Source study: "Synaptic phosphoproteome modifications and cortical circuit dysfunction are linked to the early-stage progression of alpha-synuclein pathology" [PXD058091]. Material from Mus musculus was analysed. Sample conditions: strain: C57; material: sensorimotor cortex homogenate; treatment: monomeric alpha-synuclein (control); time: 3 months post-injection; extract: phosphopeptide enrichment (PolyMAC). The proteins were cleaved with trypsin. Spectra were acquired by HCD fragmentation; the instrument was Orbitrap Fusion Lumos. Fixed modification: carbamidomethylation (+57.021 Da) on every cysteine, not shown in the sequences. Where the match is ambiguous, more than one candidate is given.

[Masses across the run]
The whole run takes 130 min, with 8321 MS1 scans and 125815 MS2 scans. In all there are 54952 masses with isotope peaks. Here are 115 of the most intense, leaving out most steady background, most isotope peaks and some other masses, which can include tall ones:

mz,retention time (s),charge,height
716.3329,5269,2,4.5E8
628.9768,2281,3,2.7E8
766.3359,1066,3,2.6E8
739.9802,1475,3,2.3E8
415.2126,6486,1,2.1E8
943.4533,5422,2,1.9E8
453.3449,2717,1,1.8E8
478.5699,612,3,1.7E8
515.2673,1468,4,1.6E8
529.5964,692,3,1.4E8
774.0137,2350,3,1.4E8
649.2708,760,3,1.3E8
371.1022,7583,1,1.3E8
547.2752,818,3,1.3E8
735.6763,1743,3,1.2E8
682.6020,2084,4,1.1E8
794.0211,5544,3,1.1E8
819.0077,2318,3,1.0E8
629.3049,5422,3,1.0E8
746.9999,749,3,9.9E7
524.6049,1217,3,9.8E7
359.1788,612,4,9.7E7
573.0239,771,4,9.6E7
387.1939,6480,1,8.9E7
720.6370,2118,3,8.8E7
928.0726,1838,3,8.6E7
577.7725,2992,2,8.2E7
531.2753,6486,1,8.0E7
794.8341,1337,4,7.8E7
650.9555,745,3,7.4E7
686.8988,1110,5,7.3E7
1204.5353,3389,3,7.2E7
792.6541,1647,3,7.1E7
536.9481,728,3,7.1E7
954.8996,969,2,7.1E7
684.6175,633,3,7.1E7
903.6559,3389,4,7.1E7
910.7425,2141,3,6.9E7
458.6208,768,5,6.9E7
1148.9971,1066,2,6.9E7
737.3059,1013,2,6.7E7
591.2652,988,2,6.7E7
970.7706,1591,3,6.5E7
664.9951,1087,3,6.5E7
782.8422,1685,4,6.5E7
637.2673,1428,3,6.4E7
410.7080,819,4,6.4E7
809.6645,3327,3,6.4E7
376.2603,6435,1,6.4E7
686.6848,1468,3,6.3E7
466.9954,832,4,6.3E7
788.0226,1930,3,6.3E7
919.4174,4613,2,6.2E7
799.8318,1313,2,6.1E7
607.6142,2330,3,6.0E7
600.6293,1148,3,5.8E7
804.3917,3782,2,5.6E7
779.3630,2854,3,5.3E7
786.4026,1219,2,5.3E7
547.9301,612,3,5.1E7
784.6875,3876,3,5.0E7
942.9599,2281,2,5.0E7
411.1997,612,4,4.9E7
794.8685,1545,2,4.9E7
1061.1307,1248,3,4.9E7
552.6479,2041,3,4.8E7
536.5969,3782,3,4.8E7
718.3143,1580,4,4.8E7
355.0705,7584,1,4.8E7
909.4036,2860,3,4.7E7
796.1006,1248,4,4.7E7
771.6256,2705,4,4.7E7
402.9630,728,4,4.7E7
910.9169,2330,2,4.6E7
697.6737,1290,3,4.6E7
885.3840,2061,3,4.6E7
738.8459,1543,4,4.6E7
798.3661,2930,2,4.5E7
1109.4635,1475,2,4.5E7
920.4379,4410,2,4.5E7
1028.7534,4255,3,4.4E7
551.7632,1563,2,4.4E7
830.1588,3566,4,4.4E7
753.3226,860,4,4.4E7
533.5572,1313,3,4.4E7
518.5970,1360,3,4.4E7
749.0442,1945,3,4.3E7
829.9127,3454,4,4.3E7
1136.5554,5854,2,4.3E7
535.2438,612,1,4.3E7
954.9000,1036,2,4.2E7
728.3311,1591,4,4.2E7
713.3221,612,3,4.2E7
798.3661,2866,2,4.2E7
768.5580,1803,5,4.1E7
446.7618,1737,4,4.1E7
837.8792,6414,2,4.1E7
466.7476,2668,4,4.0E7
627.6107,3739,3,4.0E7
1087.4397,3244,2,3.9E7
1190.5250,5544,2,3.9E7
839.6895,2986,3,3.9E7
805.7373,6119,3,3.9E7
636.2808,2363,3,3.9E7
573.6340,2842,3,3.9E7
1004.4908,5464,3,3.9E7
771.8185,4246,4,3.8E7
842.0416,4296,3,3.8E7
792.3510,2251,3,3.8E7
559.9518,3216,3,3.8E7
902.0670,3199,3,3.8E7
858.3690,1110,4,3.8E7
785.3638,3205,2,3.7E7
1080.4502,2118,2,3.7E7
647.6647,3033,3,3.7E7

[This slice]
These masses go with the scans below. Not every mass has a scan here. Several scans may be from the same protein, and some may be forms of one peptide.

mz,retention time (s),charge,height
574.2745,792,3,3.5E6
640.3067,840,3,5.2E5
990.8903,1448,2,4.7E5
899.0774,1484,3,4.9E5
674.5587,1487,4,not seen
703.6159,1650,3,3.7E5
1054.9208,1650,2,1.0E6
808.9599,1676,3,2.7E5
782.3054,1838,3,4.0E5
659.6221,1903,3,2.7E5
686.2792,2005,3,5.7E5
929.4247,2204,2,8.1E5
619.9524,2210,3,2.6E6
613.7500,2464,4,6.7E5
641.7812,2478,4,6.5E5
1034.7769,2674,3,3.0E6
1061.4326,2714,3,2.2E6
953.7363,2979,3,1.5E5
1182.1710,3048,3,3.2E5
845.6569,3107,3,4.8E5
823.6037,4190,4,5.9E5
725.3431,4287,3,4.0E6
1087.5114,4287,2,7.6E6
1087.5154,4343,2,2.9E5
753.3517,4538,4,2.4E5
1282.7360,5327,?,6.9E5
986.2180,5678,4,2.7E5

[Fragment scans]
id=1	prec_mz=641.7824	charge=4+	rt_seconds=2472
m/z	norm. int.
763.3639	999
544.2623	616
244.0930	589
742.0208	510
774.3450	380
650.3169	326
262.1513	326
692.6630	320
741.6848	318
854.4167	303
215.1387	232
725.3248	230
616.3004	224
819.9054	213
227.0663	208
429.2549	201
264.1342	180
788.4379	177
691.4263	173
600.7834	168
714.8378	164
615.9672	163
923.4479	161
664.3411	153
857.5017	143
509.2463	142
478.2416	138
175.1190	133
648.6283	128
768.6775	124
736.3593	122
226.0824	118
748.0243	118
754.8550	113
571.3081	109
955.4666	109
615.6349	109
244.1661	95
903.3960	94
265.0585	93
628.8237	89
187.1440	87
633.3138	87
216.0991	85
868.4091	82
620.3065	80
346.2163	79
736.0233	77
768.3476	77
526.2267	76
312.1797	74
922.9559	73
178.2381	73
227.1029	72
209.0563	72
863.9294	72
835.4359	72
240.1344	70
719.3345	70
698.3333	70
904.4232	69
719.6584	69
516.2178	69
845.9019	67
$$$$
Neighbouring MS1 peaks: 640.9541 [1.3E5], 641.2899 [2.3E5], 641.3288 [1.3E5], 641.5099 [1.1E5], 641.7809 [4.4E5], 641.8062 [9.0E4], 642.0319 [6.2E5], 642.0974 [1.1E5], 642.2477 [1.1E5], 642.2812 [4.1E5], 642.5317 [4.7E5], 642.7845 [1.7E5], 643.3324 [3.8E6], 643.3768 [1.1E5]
Proposed peptide: DQFGSSHS[Phospho]LPEVQQHMREESR [90%]
Protein: Protein piccolo (Pclo, Q9QYX7)
Peak annotations: y1 175.1190 | y2 262.1513 | y9++ 600.7834 | y10++ 650.3169 | y11++ 714.8378 | y12++ 763.3639 | y12+++ 509.2463 | y13++ 819.9054 | y18+++ 725.3248 | y19+++ 774.3450 | b2 244.0930 | y12-NH3++ 754.8550 | y14-H3PO4++ 854.4167 | b2-H2O 226.0824 | b2-NH3 227.0663 | a2 216.0991 | int(PE) 227.1029

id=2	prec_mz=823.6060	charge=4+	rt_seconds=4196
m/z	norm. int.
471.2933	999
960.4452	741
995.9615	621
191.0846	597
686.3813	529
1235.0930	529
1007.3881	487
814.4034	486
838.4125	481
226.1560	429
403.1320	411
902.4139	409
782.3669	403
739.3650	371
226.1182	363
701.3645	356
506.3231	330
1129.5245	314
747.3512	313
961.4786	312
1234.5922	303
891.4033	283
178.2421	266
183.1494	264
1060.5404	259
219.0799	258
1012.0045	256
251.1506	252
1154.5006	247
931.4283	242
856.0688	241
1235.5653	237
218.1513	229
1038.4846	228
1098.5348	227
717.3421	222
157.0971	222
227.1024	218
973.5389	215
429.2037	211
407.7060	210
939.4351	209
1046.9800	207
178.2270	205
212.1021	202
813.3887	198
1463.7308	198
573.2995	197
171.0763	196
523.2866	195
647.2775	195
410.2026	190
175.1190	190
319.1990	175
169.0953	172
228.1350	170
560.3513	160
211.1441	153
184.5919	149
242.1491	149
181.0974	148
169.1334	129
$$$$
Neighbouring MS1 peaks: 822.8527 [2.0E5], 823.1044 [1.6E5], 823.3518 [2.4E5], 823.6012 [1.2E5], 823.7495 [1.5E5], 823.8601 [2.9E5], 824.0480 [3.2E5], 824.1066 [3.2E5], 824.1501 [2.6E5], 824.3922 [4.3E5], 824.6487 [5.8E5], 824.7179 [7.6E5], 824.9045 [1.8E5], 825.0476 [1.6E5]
Proposed peptide: SMS[Phospho]DPKPLS[Phospho]PTADESSRAPFQYSEGFTAK [80%] or S[Phospho]MSDPKPLS[Phospho]PTADESSRAPFQYSEGFTAK [10%]
Too few site-determining ions to place the modification firmly.
Protein: Protein piccolo (Pclo, Q9QYX7)
Peak annotations under the best match: y2 218.1513 | y3 319.1990 | y5 523.2866 | y7 739.3650 | y8 902.4139 | y15++ 838.4125 | y17++ 960.4452 | y18++ 995.9615 | y23+++ 856.0688 | b2 219.0799 | y21-H3PO4++ 1129.5245 | y23-H3PO4++ 1234.5922 | b4-H3PO4 403.1320 | a2 191.0846 | int(PLS[Phospho]PTA) 647.2775 | y23-H3PO4++ 13C 1235.0930

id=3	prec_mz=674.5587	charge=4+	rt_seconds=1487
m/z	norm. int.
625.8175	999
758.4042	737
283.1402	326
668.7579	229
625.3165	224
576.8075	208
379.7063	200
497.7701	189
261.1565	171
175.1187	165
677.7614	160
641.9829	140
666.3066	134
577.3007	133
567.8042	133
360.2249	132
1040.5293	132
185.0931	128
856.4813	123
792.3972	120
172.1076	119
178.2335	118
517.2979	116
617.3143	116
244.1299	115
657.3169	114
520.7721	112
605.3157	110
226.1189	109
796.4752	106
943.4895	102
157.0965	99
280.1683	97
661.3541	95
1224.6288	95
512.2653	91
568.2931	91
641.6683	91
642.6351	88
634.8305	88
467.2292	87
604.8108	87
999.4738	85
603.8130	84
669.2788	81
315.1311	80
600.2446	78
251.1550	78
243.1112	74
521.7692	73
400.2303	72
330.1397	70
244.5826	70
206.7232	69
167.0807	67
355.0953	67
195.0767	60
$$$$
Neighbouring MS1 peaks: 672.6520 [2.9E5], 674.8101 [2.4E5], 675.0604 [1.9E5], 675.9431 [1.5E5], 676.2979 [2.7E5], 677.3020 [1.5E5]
Proposed peptide: GAHAHSGPTSAGSSSVPS[Phospho]PGQPGSPSVSK [20%] or GAHAHSGPTSAGSSS[Phospho]VPSPGQPGSPSVSK [10%] or GAHAHSGPTSAGSS[Phospho]SVPSPGQPGSPSVSK [5%] or GAHAHS[Phospho]GPTSAGSSSVPSPGQPGSPSVSK [5%]
Too few site-determining ions to place the modification firmly.
Protein: Protein piccolo (Pclo, Q9QYX7), if the peptide is right
Peak annotations under the best match: y5 517.2979 | y7 661.3541 | y8 758.4042 | y8++ 379.7063 | y10 943.4895 | y11 1040.5293 | y11++ 520.7721 | y13-H3PO4++ 603.8130 | int(PGQ) 283.1402

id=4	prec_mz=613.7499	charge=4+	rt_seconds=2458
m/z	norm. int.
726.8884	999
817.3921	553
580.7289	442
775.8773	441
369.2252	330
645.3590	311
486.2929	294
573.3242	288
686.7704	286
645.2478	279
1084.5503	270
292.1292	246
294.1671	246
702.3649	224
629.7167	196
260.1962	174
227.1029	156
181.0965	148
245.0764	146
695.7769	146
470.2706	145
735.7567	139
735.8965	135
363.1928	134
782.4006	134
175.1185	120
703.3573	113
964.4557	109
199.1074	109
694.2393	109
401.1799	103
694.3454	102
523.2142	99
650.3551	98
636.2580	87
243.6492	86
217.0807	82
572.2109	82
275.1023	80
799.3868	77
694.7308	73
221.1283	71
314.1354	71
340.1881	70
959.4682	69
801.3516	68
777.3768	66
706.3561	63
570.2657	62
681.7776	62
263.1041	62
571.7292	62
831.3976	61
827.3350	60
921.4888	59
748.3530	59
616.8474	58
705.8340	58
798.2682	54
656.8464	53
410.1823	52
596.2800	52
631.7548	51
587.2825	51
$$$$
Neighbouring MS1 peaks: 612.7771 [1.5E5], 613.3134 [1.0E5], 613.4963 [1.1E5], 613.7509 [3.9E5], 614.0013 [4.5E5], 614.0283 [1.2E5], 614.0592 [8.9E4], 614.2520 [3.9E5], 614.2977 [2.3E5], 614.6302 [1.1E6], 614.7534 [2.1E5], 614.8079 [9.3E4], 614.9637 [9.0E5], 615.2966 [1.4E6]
Proposed peptide: RHS[Phospho]WHDEDDETFDESPELK [99%]
Protein: Protein piccolo (Pclo, Q9QYX7)
Peak annotations: y2 260.1962 | y4 486.2929 | y4++ 243.6492 | y5 573.3242 | y6 702.3649 | y7 817.3921 | y8 964.4557 | b2 294.1671 | b9++ 629.7167 | b10++ 694.2393 | y7-H2O 799.3868 | b3-H3PO4 363.1928 | b6-H3PO4 801.3516 | b6-H3PO4++ 401.1799 | b8-H3PO4++ 523.2142 | b9-H3PO4++ 580.7289 | b10-H3PO4++ 645.2478 | b11-H3PO4++ 695.7769 | b11-H2O++ 735.7567 | int(ESP) 314.1354 | int(PEL) 340.1881

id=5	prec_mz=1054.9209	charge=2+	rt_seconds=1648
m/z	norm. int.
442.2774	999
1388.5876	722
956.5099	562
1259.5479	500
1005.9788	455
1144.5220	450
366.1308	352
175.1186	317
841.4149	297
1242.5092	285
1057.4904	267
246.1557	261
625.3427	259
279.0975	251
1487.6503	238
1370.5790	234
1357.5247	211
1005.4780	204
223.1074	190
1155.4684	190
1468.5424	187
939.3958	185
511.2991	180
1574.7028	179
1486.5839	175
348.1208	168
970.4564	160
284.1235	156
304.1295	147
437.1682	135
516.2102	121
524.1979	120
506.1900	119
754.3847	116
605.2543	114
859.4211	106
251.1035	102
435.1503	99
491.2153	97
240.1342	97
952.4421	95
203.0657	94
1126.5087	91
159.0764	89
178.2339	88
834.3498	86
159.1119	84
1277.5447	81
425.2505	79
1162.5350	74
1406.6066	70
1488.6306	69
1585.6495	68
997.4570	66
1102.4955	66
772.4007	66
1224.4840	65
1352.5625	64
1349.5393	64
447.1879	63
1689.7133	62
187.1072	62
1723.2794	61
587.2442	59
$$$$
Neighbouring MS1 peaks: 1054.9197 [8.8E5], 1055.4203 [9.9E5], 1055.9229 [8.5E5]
Proposed peptide: ASYDSVEDSSESENS[Phospho]PVAR [99%]
Protein: Protein piccolo (Pclo, Q9QYX7)
Peak annotations: y1 175.1186 | y2 246.1557 | y4 442.2774 | y8 939.3958 | y10 1155.4684 | y11 1242.5092 | y12 1357.5247 | y13 1486.5839 | y14 1585.6495 | b2 159.0764 | b4 437.1682 | b5 524.1979 | y4-NH3 425.2505 | y5-H3PO4 511.2991 | y6-H3PO4 625.3427 | y7-H3PO4 754.3847 | y7-H2O 834.3498 | y8-H3PO4 841.4149 | y9-H3PO4 970.4564 | y10-H3PO4 1057.4904 | y11-H3PO4 1144.5220 | y11-H2O 1224.4840 | y12-H3PO4 1259.5479 | y13-H3PO4 1388.5876 | y13-H2O 1468.5424 | y14-H3PO4 1487.6503 | y15-H3PO4 1574.7028 | y16-H3PO4 1689.7133 | b3-H2O 304.1295 | b5-H2O 506.1900 | b6-H2O 605.2543 | int(SV-CO) 159.1119 | int(SV) 187.1072 | int(DS) 203.0657 | int(SY-CO) 223.1074 | int(SY) 251.1035 | int(YD) 279.0975 | int(SYD-H2O) 348.1208 | int(SYD) 366.1308

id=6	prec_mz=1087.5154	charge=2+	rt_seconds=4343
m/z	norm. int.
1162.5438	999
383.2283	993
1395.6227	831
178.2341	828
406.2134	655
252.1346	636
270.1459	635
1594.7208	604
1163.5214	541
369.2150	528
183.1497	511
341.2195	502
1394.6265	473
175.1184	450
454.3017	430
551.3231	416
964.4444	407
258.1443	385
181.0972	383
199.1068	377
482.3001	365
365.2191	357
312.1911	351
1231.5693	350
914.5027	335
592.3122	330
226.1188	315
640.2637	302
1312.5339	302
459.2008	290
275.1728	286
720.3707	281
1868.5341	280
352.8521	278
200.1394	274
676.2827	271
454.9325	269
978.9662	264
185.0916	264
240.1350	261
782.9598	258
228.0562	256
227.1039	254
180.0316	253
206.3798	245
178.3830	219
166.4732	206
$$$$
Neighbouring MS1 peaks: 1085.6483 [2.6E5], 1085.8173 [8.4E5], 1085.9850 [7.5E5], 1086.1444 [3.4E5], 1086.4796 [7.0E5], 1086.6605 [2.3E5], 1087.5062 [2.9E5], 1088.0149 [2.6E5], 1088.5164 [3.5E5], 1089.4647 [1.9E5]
Proposed peptide: LPTAVSLYS[Phospho]PTDEQSVMQK [99%]
Protein: Protein piccolo (Pclo, Q9QYX7)
Peak annotations: y2 275.1728 | y3 406.2134 | y5 592.3122 | y6 720.3707 | y8 964.4444 | y10 1162.5438 | b3 312.1911 | b4 383.2283 | b5 482.3001 | y2-NH3 258.1443 | y11-H3PO4 1231.5693 | y11-NH3 1312.5339 | y12-H3PO4 1394.6265 | y14-H3PO4 1594.7208 | b4-H2O 365.2191 | b6-H2O 551.3231 | b9-H3PO4 914.5027 | a2 183.1497 | a5 454.3017 | int(PT-H2O) 181.0972 | int(PT) 199.1068 | int(PTA-H2O) 252.1346 | int(PTA) 270.1459 | int(PTAV) 369.2150

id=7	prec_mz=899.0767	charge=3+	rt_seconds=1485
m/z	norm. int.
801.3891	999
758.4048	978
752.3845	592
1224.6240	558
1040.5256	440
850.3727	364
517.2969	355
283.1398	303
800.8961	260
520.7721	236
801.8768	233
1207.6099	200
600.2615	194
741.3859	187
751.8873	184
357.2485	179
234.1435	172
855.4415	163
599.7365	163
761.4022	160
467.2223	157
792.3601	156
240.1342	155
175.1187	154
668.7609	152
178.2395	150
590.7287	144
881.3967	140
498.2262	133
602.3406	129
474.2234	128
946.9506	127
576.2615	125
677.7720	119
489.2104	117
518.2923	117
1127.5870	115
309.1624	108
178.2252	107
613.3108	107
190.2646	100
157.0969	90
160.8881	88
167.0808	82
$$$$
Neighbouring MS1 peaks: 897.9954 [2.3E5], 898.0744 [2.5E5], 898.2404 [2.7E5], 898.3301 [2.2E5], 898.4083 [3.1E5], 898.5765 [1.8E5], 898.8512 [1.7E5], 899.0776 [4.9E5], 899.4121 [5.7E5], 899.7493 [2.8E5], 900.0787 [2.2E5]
Proposed peptide: GAHAHS[Phospho]GPTSAGSSSVPSPGQPGSPSVSK [30%] or GAHAHSGPTSAGS[Phospho]SSVPSPGQPGSPSVSK [15%] or GAHAHSGPTS[Phospho]AGSSSVPSPGQPGSPSVSK [15%] or GAHAHSGPTSAGSSS[Phospho]VPSPGQPGSPSVSK [10%]
Too few site-determining ions to place the modification firmly.
Protein: Protein piccolo (Pclo, Q9QYX7), if the peptide is right
Peak annotations under the best match: y2 234.1435 | y5 517.2969 | y8 758.4048 | y11 1040.5256 | y11++ 520.7721 | y12 1127.5870 | y13 1224.6240 | b5 474.2234 | b13++ 599.7365 | y8-NH3 741.3859 | y13-NH3 1207.6099 | b7-H3PO4 600.2615 | b13-H2O++ 590.7287 | b15-H2O++ 677.7720 | int(PGQ) 283.1398 | int(PSPGQ) 467.2223

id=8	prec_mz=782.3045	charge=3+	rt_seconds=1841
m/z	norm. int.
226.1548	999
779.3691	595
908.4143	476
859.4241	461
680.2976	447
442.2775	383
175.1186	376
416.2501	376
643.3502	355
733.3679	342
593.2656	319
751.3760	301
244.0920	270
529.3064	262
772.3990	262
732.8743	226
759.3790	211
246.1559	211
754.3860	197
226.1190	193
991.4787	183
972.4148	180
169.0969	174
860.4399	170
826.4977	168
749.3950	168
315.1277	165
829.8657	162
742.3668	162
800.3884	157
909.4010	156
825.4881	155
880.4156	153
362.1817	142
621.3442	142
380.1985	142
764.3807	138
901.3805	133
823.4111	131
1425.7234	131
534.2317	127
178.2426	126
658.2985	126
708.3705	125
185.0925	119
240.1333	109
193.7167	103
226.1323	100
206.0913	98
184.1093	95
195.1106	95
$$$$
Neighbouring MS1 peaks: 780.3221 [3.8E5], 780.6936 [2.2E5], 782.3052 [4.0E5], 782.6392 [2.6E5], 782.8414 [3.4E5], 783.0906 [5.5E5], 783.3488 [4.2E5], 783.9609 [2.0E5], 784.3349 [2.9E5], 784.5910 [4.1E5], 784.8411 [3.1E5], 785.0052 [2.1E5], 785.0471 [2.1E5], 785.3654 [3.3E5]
Compared with scan 5, the neutral mass is about 236.06 Da heavier. The peaks in common include scan 5's y1, y2 and y4.
Proposed peptide: RASYDSVEDS[Phospho]S[Phospho]ESENSPVAR [98%]
Protein: Protein piccolo (Pclo, Q9QYX7)
Peak annotations: y1 175.1186 | y2 246.1559 | y4 442.2775 | y5 529.3064 | y6 643.3502 | y7 772.3990 | y8 859.4241 | b5 593.2656 | b6 680.2976 | b7 779.3691 | b8 908.4143 | y7-H2O 754.3860 | a7 751.3760 | a8 880.4156

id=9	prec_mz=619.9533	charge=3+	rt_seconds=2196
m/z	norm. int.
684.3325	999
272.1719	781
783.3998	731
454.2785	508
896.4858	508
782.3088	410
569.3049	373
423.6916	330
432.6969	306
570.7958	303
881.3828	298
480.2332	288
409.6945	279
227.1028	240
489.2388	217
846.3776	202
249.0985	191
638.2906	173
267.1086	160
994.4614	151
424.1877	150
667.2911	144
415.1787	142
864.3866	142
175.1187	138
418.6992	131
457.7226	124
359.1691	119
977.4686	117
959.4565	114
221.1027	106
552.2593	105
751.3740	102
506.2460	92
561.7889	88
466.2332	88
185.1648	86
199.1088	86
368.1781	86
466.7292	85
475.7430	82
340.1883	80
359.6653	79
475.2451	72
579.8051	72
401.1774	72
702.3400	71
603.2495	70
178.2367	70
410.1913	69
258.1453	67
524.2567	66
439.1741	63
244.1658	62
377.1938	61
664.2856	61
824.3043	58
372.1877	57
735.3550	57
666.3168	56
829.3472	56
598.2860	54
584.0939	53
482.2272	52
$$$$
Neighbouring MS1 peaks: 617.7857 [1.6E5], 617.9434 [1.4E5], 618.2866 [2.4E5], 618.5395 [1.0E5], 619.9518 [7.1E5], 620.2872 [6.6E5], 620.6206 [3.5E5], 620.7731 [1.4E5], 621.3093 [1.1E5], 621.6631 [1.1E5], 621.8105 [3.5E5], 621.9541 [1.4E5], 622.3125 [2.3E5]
Proposed peptide: EHKENPELVDDLS[Phospho]PR [99%]
Protein: Protein piccolo (Pclo, Q9QYX7)
Peak annotations: y1 175.1187 | y2 272.1719 | y3 439.1741 | y4 552.2593 | y5 667.2911 | y6 782.3088 | y7 881.3828 | y8 994.4614 | b2 267.1086 | b4 524.2567 | b5 638.2906 | b6 735.3550 | b6++ 368.1781 | b7 864.3866 | b7++ 432.6969 | b8 977.4686 | b8++ 489.2388 | y4-H3PO4 454.2785 | y5-H3PO4 569.3049 | y6-H3PO4 684.3325 | y7-H3PO4 783.3998 | y8-H3PO4 896.4858 | y10-H3PO4++ 561.7889 | b2-H2O 249.0985 | b3-H2O 377.1938 | b6-H2O++ 359.1691 | b6-NH3++ 359.6653 | b7-H2O 846.3776 | b7-H2O++ 423.6916 | b7-NH3++ 424.1877 | b8-H2O 959.4565 | b8-H2O++ 480.2332 | int(PE-CO) 199.1088 | int(PE) 227.1028 | int(KE) 258.1453 | int(PEL) 340.1883 | int(KEN) 372.1877

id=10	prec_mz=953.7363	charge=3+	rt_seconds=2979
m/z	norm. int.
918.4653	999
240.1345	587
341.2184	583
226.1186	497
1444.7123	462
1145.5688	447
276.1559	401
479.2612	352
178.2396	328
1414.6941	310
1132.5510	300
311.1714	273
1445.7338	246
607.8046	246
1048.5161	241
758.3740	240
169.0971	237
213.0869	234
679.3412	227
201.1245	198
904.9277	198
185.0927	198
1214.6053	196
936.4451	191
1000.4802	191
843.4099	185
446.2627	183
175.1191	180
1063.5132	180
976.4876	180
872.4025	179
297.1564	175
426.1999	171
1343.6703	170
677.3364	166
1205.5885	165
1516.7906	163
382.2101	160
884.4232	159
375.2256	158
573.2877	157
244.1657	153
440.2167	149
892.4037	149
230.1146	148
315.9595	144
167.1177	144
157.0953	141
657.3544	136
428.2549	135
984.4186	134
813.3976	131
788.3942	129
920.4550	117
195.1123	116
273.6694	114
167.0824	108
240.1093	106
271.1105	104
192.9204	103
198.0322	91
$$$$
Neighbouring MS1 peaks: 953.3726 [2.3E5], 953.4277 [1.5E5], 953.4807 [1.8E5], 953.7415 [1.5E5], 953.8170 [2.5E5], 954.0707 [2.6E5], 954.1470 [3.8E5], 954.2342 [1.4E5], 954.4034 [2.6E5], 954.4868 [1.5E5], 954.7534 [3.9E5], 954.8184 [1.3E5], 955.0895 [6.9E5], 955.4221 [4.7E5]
Proposed peptide: GGSLGCQTETDPDTQS[Phospho]PPYMGATSPPK [80%]
Protein: Protein piccolo (Pclo, Q9QYX7), if the peptide is right
Peak annotations: y2 244.1657 | y3 341.2184 | y4 428.2549 | y7 657.3544 | y8 788.3942 | y10 1048.5161 | y11 1145.5688 | y11++ 573.2877 | y12-H3PO4++ 607.8046 | b4-H2O 297.1564 | int(GAT) 230.1146
Looks chimeric with: APAPAAPAAAEPQAEAPAAAASSEQSVAVKE, charge 3, m/z 953.48; its peaks: b2 169.0971 | b3 240.1345 | y2 276.1559 | y3 375.2256 | y4 446.2627 | b6 479.2612 | b11 918.4653 | b16 1414.6941

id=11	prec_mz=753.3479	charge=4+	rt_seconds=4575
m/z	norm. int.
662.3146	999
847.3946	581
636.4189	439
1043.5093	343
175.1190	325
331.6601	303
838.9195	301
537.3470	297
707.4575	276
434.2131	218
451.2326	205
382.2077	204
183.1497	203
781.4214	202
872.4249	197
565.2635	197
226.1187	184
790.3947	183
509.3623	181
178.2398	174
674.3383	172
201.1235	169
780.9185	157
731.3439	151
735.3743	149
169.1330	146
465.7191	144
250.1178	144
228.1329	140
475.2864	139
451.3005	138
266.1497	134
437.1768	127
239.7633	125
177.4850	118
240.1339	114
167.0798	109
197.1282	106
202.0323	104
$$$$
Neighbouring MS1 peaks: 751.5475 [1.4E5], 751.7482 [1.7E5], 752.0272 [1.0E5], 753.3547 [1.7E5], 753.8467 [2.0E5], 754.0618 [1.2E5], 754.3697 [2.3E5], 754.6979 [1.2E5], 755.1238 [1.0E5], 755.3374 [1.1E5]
Proposed peptide: GRIPIVAQNSEEES[Phospho]PLS[Phospho]PVGQPMGMAR [55%] or GRIPIVAQNS[Phospho]EEES[Phospho]PLSPVGQPMGMAR [20%] or GRIPIVAQNS[Phospho]EEESPLS[Phospho]PVGQPMGMAR [15%]
Too few site-determining ions to place the modification firmly.
Protein: Protein piccolo (Pclo, Q9QYX7)
Peak annotations under the best match: y1 175.1190 | y4 434.2131 | y5 565.2635 | y6 662.3146 | y6++ 331.6601 | y8 847.3946 | y10 1043.5093 | b5 537.3470 | b6 636.4189 | b7 707.4575 | b9++ 475.2864 | int(PV-CO) 169.1330 | int(PV) 197.1282 | int(QP) 226.1187 | int(PVGQ) 382.2077

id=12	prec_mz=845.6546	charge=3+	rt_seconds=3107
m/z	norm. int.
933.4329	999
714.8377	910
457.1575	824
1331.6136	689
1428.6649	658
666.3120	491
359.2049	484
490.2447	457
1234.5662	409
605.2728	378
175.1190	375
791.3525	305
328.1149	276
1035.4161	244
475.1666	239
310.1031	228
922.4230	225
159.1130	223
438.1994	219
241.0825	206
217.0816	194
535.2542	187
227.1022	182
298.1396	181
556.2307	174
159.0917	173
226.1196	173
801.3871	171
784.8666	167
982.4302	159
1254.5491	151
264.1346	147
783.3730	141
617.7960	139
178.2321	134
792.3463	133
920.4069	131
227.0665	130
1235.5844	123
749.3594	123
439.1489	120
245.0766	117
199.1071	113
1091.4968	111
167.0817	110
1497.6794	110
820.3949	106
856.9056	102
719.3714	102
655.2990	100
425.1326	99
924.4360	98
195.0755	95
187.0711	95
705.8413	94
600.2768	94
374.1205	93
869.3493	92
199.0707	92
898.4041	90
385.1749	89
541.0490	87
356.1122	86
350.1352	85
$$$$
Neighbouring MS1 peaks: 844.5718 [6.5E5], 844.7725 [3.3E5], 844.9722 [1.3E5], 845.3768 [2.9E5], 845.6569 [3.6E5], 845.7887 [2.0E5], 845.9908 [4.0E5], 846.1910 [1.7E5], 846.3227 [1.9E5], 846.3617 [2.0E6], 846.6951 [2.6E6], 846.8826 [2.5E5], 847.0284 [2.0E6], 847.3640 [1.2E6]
Proposed peptide: S[Phospho]VDTSVQTDDEDQDEWDMPSR [35%] or SVDTS[Phospho]VQTDDEDQDEWDMPSR [25%] or SVDT[Phospho]SVQTDDEDQDEWDMPSR [15%] or SVDTSVQT[Phospho]DDEDQDEWDMPSR [5%]
Too few site-determining ions to place the modification firmly.
Protein: Protein piccolo (Pclo, Q9QYX7)
Peak annotations under the best match: y1 175.1190 | y3 359.2049 | y4 490.2447 | y5 605.2728 | y6 791.3525 | y8 1035.4161 | b4-H3PO4 385.1749 | imm. W 159.0917

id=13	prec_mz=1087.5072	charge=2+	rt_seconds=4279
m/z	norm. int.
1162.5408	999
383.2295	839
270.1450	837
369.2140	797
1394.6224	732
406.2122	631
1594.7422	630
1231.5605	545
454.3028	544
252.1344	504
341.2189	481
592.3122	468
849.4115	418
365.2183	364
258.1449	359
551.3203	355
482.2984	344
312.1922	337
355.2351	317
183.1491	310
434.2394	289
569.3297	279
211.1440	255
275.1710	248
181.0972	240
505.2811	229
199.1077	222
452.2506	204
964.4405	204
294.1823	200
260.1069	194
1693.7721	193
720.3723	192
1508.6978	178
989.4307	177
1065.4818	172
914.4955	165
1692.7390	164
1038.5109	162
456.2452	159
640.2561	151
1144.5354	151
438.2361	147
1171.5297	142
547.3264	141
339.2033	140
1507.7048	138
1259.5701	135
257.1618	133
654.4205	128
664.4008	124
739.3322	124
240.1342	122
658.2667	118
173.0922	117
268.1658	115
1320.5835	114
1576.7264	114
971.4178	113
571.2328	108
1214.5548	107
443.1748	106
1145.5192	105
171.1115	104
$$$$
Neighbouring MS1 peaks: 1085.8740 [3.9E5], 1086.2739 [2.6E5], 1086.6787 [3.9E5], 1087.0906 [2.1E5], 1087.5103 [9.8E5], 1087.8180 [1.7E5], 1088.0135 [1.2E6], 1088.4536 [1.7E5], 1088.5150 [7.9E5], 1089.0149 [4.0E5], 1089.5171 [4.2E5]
The same precursor as scan 6. Recurring here: that scan's b4, b5, y2, y3, y5, y6, y8 and y10.
Proposed peptide: LPTAVSLYS[Phospho]PTDEQSVMQK [99%]
Protein: Protein piccolo (Pclo, Q9QYX7)
Peak annotations: y2 275.1710 | y3 406.2122 | y4 505.2811 | y5 592.3122 | y6 720.3723 | y7 849.4115 | y8 964.4405 | y9 1065.4818 | y10 1162.5408 | b2 211.1440 | b3 312.1922 | b4 383.2295 | b5 482.2984 | b6 569.3297 | y2-H2O 257.1618 | y2-NH3 258.1449 | y10-H2O 1144.5354 | y10-NH3 1145.5192 | y11-H3PO4 1231.5605 | y12-H3PO4 1394.6224 | y13-H3PO4 1507.7048 | y14-H3PO4 1594.7422 | b3-H2O 294.1823 | b4-H2O 365.2183 | b6-H2O 551.3203 | b7-H2O 664.4008 | b9-H3PO4 914.4955 | a2 183.1491 | a4 355.2351 | a5 454.3028 | p-H3PO4++ 1038.5109 | int(AV) 171.1115 | int(TA) 173.0922 | int(PT-H2O) 181.0972 | int(PT) 199.1077 | int(PTA-H2O) 252.1344 | int(MQ) 260.1069 | int(PTA) 270.1450 | int(PTAV) 369.2140 | int(PTDE) 443.1748 | int(PTAVS) 456.2452 | int(PTDEQ) 571.2328 | int(PTDEQS) 658.2667 | y13-H3PO4 13C 1508.6978

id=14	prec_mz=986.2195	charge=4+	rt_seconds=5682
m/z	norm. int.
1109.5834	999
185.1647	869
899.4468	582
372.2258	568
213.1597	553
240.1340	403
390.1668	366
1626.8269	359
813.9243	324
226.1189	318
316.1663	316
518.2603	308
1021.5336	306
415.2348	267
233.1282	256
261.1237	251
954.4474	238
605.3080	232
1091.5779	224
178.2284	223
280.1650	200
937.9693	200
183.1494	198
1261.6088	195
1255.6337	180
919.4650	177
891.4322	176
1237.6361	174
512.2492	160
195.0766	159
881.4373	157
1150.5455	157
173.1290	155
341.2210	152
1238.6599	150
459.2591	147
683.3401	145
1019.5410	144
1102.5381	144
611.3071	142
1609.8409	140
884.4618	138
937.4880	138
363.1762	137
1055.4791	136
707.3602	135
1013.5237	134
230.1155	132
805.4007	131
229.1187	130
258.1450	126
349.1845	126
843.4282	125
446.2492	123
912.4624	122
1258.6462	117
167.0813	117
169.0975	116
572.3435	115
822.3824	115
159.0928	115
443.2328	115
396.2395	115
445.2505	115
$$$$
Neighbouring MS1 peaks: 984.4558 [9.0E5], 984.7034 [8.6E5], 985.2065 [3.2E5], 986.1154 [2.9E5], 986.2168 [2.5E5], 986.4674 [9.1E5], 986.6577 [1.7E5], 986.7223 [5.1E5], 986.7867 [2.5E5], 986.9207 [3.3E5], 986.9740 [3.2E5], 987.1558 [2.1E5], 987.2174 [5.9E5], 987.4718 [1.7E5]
Proposed peptide: VLYS[Phospho]PIS[Phospho]PLS[Phospho]PGHALEPAFVPYEKPLPDDISPQK [85%]
Protein: Protein piccolo (Pclo, Q9QYX7)
Peak annotations: y3 372.2258 | y4 459.2591 | y5 572.3435 | y8 899.4468 | y10 1109.5834 | y14 1626.8269 | y14++ 813.9243 | b2 213.1597 | y2-NH3 258.1450 | y8-H2O 881.4373 | y10-H2O 1091.5779 | y14-NH3++ 805.4007 | y22-NH3++ 1237.6361 | b4-H3PO4 445.2505 | b7-H3PO4 822.3824 | a2 185.1647 | int(PAF) 316.1663 | int(PGHA) 363.1762 | int(PYE) 390.1668 | int(PAFV) 415.2348 | int(PYEK) 518.2603 | int(PGHALE) 605.3080

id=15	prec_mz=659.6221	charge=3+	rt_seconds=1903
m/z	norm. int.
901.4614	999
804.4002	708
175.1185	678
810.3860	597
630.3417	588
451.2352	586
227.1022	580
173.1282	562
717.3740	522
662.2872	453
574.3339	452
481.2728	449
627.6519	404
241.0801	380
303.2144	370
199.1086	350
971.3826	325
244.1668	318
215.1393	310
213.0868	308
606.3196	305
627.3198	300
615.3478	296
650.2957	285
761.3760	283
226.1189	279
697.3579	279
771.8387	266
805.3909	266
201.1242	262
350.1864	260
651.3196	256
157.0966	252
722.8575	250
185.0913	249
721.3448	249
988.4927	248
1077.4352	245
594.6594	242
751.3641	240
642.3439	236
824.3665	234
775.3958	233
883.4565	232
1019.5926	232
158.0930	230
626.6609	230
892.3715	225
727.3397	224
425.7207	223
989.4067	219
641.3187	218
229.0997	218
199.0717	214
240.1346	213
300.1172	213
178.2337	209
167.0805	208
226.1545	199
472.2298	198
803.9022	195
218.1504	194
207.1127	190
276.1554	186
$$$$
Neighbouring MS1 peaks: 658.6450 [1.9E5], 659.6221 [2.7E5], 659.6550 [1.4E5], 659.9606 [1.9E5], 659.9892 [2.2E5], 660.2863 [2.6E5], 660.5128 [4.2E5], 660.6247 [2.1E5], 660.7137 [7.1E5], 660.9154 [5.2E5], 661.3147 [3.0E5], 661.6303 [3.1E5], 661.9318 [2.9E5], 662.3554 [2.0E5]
Proposed peptide: KDSFS[Phospho]QESSPSSPSDLAK [45%] or KDS[Phospho]FSQESSPSSPSDLAK [25%] or KDSFSQES[Phospho]SPSSPSDLAK [10%] or KDSFSQESS[Phospho]PSSPSDLAK [5%]
Too few site-determining ions to place the modification firmly.
Protein: Protein piccolo (Pclo, Q9QYX7)
Peak annotations under the best match: y2 218.1504 | y6 630.3417 | y7 717.3740 | y8 804.4002 | y9 901.4614 | y9++ 451.2352 | y10 988.4927 | y2-NH3 201.1242 | y7-H2O++ 350.1864 | y9-H2O 883.4565 | b2-H2O 226.1189 | b2-NH3 227.1022 | int(PSD) 300.1172

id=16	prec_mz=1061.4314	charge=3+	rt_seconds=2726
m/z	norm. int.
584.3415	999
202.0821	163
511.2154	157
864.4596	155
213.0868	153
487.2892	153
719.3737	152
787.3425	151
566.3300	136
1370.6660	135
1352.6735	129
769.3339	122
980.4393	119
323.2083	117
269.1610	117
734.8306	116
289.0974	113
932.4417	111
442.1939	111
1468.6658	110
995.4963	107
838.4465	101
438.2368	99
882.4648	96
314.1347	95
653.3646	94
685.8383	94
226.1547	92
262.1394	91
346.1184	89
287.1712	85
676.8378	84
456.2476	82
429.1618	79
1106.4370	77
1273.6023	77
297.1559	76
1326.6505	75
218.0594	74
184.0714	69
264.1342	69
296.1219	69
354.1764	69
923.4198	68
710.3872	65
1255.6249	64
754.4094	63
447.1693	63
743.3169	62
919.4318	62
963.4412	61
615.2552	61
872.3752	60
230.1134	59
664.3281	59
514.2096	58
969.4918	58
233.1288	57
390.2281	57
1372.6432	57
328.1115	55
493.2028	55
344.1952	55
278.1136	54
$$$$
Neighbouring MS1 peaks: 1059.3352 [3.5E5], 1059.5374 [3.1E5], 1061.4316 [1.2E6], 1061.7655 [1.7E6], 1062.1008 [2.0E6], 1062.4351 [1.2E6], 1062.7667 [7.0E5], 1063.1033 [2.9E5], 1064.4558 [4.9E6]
Proposed peptide: GGSLGCQTETDPDTQS[Phospho]PPYMGATS[Phospho]PPKDK [85%]
Protein: Protein piccolo (Pclo, Q9QYX7)
Peak annotations: y2 262.1394 | y3 390.2281 | y4 487.2892 | y5 584.3415 | y8 923.4198 | y9 980.4393 | y13 1468.6658 | y13++ 734.8306 | b3 202.0821 | b11 1106.4370 | y5-H2O 566.3300 | y6-H3PO4 653.3646 | y7-H3PO4 754.4094 | y9-H3PO4 882.4648 | y12-H3PO4 1273.6023 | y13-H3PO4 1370.6660 | y13-H3PO4++ 685.8383 | y14-H3PO4++ 769.3339 | b3-H2O 184.0714 | b4-H2O 297.1559 | b5-H2O 354.1764 | b6-H2O 514.2096 | b8-H2O 743.3169 | int(DP) 213.0868 | int(GC) 218.0594 | int(PK) 226.1547 | int(QT) 230.1134 | int(CQ) 289.0974 | int(TDP-H2O) 296.1219 | int(TDP) 314.1347 | int(PPK) 323.2083 | int(DPD) 328.1115 | int(GCQ) 346.1184 | int(TDPD) 429.1618 | int(PPKD) 438.2368 | int(PDTQ) 442.1939 | int(TETD) 447.1693

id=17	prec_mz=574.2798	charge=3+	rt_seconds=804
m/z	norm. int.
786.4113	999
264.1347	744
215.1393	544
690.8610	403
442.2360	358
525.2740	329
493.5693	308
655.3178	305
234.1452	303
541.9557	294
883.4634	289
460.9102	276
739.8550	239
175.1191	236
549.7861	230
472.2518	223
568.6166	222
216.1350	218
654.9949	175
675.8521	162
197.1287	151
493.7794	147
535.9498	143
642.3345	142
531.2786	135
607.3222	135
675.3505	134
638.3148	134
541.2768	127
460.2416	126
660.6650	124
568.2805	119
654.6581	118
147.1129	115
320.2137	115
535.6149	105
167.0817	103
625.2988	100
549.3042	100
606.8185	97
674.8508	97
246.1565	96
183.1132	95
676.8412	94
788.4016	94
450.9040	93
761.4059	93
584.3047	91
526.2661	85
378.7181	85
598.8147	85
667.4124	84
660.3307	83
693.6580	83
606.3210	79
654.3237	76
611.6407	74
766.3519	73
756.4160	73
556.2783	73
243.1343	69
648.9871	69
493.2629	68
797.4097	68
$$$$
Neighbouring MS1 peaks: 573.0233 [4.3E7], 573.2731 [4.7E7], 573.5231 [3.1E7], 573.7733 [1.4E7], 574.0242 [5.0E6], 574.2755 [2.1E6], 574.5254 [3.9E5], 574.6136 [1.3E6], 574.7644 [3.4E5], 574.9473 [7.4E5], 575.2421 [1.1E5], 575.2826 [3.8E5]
Proposed peptide: ELPSKQDS[Phospho]PKAPESK [95%]
Protein: Protein piccolo (Pclo, Q9QYX7)
Peak annotations: y1 147.1129 | y2 234.1452 | y4 460.2416 | y5 531.2786 | y7++ 378.7181 | y13++ 739.8550 | y13+++ 493.5693 | b2 243.1343 | y2-H2O 216.1350 | y11-H3PO4++ 598.8147 | y13-H3PO4++ 690.8610 | a2 215.1393

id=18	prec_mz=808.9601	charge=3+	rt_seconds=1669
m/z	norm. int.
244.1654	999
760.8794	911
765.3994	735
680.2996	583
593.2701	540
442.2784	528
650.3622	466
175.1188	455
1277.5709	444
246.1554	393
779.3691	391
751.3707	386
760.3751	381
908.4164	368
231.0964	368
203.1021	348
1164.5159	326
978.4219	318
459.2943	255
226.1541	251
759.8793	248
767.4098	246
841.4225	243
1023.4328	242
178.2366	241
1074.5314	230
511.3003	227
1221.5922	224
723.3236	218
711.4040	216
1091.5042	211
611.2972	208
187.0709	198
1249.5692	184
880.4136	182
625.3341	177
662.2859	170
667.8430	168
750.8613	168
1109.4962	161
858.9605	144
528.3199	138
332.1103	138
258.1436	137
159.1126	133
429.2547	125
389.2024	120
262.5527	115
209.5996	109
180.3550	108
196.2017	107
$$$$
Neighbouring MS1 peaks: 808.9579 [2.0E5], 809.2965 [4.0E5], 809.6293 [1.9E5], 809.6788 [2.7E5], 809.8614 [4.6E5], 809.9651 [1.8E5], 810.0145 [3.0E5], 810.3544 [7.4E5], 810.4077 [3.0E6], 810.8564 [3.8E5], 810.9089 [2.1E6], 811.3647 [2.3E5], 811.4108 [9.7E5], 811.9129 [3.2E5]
Compared with scan 8, the neutral mass is about 79.97 Da heavier. Shared peaks include that scan's b5, b6, b7, b8, y1, y2 and y4. Moved by the same mass: that scan's y6 to 723.3236.
Proposed peptide: RASYDSVEDS[Phospho]S[Phospho]ESENS[Phospho]PVAR [75%] or RASYDSVEDS[Phospho]SES[Phospho]ENS[Phospho]PVAR [10%] or RASYDSVEDSS[Phospho]ES[Phospho]ENS[Phospho]PVAR [10%]
Too few site-determining ions to place the modification firmly.
Protein: Protein piccolo (Pclo, Q9QYX7)
Peak annotations under the best match: y1 175.1188 | y2 246.1554 | y4 442.2784 | y6 723.3236 | b5 593.2701 | b6 680.2996 | b7 779.3691 | b8 908.4164 | b9 1023.4328 | y5-H3PO4 511.3003 | y6-H3PO4 625.3341 | y8-H3PO4 841.4225 | b6-H2O 662.2859 | a7 751.3707 | a8 880.4136

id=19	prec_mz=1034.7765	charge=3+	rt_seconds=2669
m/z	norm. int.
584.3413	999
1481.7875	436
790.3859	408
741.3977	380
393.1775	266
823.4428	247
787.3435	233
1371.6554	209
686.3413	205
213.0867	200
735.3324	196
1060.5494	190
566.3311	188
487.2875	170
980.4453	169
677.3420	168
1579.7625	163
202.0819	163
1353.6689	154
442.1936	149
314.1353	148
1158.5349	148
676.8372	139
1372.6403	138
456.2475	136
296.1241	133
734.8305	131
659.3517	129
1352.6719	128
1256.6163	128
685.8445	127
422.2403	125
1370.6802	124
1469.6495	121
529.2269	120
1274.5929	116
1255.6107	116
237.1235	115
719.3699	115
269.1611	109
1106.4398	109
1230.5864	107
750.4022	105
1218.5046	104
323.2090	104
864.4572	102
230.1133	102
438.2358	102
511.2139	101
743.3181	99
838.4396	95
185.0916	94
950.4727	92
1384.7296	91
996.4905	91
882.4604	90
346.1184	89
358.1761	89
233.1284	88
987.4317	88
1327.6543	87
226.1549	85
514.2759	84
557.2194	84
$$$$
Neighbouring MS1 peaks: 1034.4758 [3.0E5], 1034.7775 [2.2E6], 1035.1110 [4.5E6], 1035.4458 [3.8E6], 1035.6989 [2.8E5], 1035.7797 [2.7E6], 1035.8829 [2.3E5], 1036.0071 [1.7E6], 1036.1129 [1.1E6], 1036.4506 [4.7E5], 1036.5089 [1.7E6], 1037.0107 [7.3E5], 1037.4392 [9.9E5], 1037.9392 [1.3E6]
Against scan 16, the neutral mass is about 79.96 Da lighter. Recurring here: scan 16's b3, b11, y4, y5, y9 and y13++.
Proposed peptide: GGSLGCQTETDPDTQSPPYMGATS[Phospho]PPKDK [55%] or GGSLGCQTETDPDTQSPPYMGAT[Phospho]SPPKDK [5%]
Too few site-determining ions to place the modification firmly.
Protein: Protein piccolo (Pclo, Q9QYX7), if the peptide is right
Peak annotations under the best match: y4 487.2875 | y5 584.3413 | y9 980.4453 | y13++ 734.8305 | b3 202.0819 | b11 1106.4398 | y5-H2O 566.3311 | y9-H3PO4 882.4604 | y13-H3PO4 1370.6802 | y13-H3PO4++ 685.8445 | b8-H2O 743.3181 | int(GAT) 230.1133 | int(TDP-H2O) 296.1241 | int(TDP) 314.1353 | int(PPK) 323.2090 | int(GCQ) 346.1184 | int(PPY) 358.1761 | int(PPKD) 438.2358 | int(PDTQ) 442.1936 | int(PDTQS) 529.2269 | y13-H3PO4++ 13C 686.3413 | y13++ 13C 735.3324

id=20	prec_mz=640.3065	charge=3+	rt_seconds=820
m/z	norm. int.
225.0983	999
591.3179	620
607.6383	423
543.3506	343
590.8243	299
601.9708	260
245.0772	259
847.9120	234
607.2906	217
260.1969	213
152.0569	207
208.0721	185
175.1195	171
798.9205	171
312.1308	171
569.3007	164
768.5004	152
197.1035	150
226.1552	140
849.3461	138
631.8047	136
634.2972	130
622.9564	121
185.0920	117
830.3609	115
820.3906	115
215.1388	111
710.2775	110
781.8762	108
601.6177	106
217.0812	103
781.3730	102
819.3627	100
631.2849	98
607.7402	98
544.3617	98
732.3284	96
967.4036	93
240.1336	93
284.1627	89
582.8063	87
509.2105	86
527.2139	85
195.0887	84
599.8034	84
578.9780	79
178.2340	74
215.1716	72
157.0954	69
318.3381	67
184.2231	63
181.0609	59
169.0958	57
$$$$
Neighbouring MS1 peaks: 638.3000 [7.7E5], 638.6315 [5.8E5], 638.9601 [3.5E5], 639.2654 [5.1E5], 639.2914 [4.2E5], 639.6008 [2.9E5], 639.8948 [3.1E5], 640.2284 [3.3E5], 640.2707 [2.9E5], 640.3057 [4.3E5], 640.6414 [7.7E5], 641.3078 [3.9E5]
Proposed peptide: SHSSQNSQQS[Phospho]PKPSVIK [80%] or SHSSQNS[Phospho]QQSPKPSVIK [5%]
Too few site-determining ions to place the modification firmly.
Protein: Protein piccolo (Pclo, Q9QYX7)
Peak annotations under the best match: y2 260.1969 | y5 543.3506 | y7 768.5004 | y15++ 847.9120 | b2 225.0983 | b3 312.1308 | b15++ 830.3609 | y4-NH3++ 215.1388 | y15-H3PO4++ 798.9205 | b5-H2O 509.2105 | b15-H3PO4++ 781.3730 | a2 197.1035 | p-H2O+++ 634.2972 | int(PS) 185.0920 | int(PK) 226.1552 | int(PSV) 284.1627 | b15-H3PO4++ 13C 781.8762

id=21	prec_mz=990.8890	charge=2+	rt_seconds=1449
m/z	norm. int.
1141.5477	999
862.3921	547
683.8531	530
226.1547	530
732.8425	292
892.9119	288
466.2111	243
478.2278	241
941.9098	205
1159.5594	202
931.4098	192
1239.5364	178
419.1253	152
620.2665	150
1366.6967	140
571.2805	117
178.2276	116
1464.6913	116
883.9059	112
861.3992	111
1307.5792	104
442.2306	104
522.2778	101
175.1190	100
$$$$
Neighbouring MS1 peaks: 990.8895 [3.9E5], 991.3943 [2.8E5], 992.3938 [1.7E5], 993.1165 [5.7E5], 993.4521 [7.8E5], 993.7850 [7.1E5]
Proposed peptide: S[Phospho]M[Oxidation]SDPKPLS[Phospho]PTADESSR [65%] or SM[Oxidation]S[Phospho]DPKPLS[Phospho]PTADESSR [25%]
Too few site-determining ions to place the modification firmly.
Protein: Protein piccolo (Pclo, Q9QYX7)
Peak annotations under the best match: y1 175.1190 | y4 478.2278 | y8 862.3921 | y11 1239.5364 | y11++ 620.2665 | y13 1464.6913 | y13++ 732.8425 | y9-H3PO4 931.4098 | y9-H3PO4++ 466.2111 | y11-H3PO4 1141.5477 | y11-H3PO4++ 571.2805 | y13-H3PO4 1366.6967 | y13-H3PO4++ 683.8531 | b4-H3PO4 419.1253 | p-H3PO4++ 941.9098 | int(PK) 226.1547

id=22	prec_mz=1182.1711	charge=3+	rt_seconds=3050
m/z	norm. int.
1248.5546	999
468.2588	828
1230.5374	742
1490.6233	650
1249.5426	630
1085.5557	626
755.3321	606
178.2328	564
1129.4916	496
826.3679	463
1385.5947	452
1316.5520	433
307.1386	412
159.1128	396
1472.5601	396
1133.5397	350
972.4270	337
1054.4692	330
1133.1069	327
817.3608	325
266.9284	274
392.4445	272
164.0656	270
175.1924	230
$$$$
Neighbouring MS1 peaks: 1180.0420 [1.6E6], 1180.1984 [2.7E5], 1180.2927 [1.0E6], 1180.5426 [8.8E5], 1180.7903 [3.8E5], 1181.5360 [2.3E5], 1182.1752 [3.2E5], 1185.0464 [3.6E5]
Proposed peptide: GEGSSSLHASSFTPGTS[Phospho]PTSVSSLDEDSDSSPSHK [25%] or GEGSSSLHASSFTPGTSPTSVSSLDEDSDSS[Phospho]PSHK [15%] or GEGSSSLHASSFTPGTSPTS[Phospho]VSSLDEDSDSSPSHK [5%] or GEGSSSLHASSFTPGTSPT[Phospho]SVSSLDEDSDSSPSHK [5%]
Too few site-determining ions to place the modification firmly.
Protein: Protein piccolo (Pclo, Q9QYX7), if the peptide is right
Peak annotations under the best match: y4 468.2588 | y12 1316.5520 | y14 1490.6233 | b8 755.3321 | b9 826.3679 | b13 1248.5546 | y13-H2O 1385.5947 | y19-H3PO4++ 972.4270 | b12-H2O 1129.4916 | b13-H2O 1230.5374

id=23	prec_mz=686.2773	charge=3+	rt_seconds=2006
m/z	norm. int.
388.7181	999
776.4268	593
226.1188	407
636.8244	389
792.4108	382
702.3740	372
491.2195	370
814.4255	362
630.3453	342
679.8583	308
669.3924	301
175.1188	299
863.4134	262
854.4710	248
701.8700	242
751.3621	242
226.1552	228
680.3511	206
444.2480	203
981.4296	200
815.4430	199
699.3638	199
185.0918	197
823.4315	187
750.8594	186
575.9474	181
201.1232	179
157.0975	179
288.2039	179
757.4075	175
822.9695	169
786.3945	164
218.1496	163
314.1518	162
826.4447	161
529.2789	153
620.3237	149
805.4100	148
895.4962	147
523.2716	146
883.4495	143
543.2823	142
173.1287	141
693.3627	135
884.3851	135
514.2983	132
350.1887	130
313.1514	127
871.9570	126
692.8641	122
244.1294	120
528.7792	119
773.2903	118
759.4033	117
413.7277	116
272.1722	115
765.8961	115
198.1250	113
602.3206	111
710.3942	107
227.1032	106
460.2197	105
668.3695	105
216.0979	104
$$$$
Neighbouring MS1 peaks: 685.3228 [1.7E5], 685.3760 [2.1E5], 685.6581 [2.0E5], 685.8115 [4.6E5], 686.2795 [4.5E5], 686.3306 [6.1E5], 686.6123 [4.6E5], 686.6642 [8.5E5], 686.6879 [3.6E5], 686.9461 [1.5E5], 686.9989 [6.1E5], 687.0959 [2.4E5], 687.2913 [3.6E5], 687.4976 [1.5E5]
Proposed peptide: KDS[Phospho]FSQESSPSS[Phospho]PSDLAK [60%] or KDSFS[Phospho]QESSPSS[Phospho]PSDLAK [25%] or KDSFSQESS[Phospho]PSS[Phospho]PSDLAK [10%] or KDSFSQES[Phospho]SPSS[Phospho]PSDLAK [5%]
Too few site-determining ions to place the modification firmly.
Protein: Protein piccolo (Pclo, Q9QYX7)
Peak annotations under the best match: y2 218.1496 | y6 630.3453 | y8 884.3851 | y9 981.4296 | y9++ 491.2195 | b2 244.1294 | b6 773.2903 | y2-NH3 201.1232 | y7-H3PO4 699.3638 | y7-H3PO4++ 350.1887 | y8-H3PO4 786.3945 | y9-H3PO4 883.4495 | b2-H2O 226.1188 | b2-NH3 227.1032 | b3-H3PO4 313.1514 | b4-H3PO4 460.2197

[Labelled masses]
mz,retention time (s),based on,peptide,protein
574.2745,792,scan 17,ELPSKQDS[Phospho]PKAPESK,Pclo
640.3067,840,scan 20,SHSSQNSQQS[Phospho]PKPSVIK (site uncertain),Pclo
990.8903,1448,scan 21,S[Phospho]M[Oxidation]SDPKPLS[Phospho]PTADESSR (site uncertain),Pclo
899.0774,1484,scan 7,GAHAHS[Phospho]GPTSAGSSSVPSPGQPGSPSVSK (only a guess),"Pclo, if the peptide is right"
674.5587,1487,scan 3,GAHAHSGPTSAGSSSVPS[Phospho]PGQPGSPSVSK (only a guess),"Pclo, if the peptide is right"
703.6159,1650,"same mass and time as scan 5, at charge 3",ASYDSVEDSSESENS[Phospho]PVAR,Pclo
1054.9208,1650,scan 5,ASYDSVEDSSESENS[Phospho]PVAR,Pclo
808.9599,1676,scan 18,RASYDSVEDS[Phospho]S[Phospho]ESENS[Phospho]PVAR (site uncertain),Pclo
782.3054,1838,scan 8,RASYDSVEDS[Phospho]S[Phospho]ESENSPVAR,Pclo
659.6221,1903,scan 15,KDSFS[Phospho]QESSPSSPSDLAK (site uncertain),Pclo
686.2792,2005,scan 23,KDS[Phospho]FSQESSPSS[Phospho]PSDLAK (site uncertain),Pclo
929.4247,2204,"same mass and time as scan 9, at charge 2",EHKENPELVDDLS[Phospho]PR,Pclo
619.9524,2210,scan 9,EHKENPELVDDLS[Phospho]PR,Pclo
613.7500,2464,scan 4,RHS[Phospho]WHDEDDETFDESPELK,Pclo
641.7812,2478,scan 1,DQFGSSHS[Phospho]LPEVQQHMREESR,Pclo
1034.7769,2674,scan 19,GGSLGCQTETDPDTQSPPYMGATS[Phospho]PPKDK (uncertain),"Pclo, if the peptide is right"
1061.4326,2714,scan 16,GGSLGCQTETDPDTQS[Phospho]PPYMGATS[Phospho]PPKDK,Pclo
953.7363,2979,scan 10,GGSLGCQTETDPDTQS[Phospho]PPYMGATSPPK (uncertain),"Pclo, if the peptide is right"
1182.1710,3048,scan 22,GEGSSSLHASSFTPGTS[Phospho]PTSVSSLDEDSDSSPSHK (only a guess),"Pclo, if the peptide is right"
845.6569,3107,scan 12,S[Phospho]VDTSVQTDDEDQDEWDMPSR (site uncertain),Pclo
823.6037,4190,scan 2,SMS[Phospho]DPKPLS[Phospho]PTADESSRAPFQYSEGFTAK (site uncertain),Pclo
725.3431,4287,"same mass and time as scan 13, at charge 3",LPTAVSLYS[Phospho]PTDEQSVMQK,Pclo
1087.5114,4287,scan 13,LPTAVSLYS[Phospho]PTDEQSVMQK,Pclo
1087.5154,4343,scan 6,LPTAVSLYS[Phospho]PTDEQSVMQK,Pclo
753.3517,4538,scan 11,GRIPIVAQNSEEES[Phospho]PLS[Phospho]PVGQPMGMAR (site uncertain),Pclo
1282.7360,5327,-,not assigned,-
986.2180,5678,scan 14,VLYS[Phospho]PIS[Phospho]PLS[Phospho]PGHALEPAFVPYEKPLPDDISPQK,Pclo

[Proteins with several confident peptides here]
- Scans 1, 2, 4, 5, 6, 8, 9, 11, 12, 13, 14, 15, 16, 17, 18, 20, 21 and 23: 15 peptides of Protein piccolo (Pclo, Q9QYX7). These scans cover residues 629-643, 1330-1347, 1427-1461, 1561-1579, 1821-1839, 3396-3416, 3491-3519, 3552-3585, 3608-3636, 4277-4303, 4318-4338 and 4765-4781 of its 5068 residues. Scans 3, 7, 10, 19 and 22 may belong here too.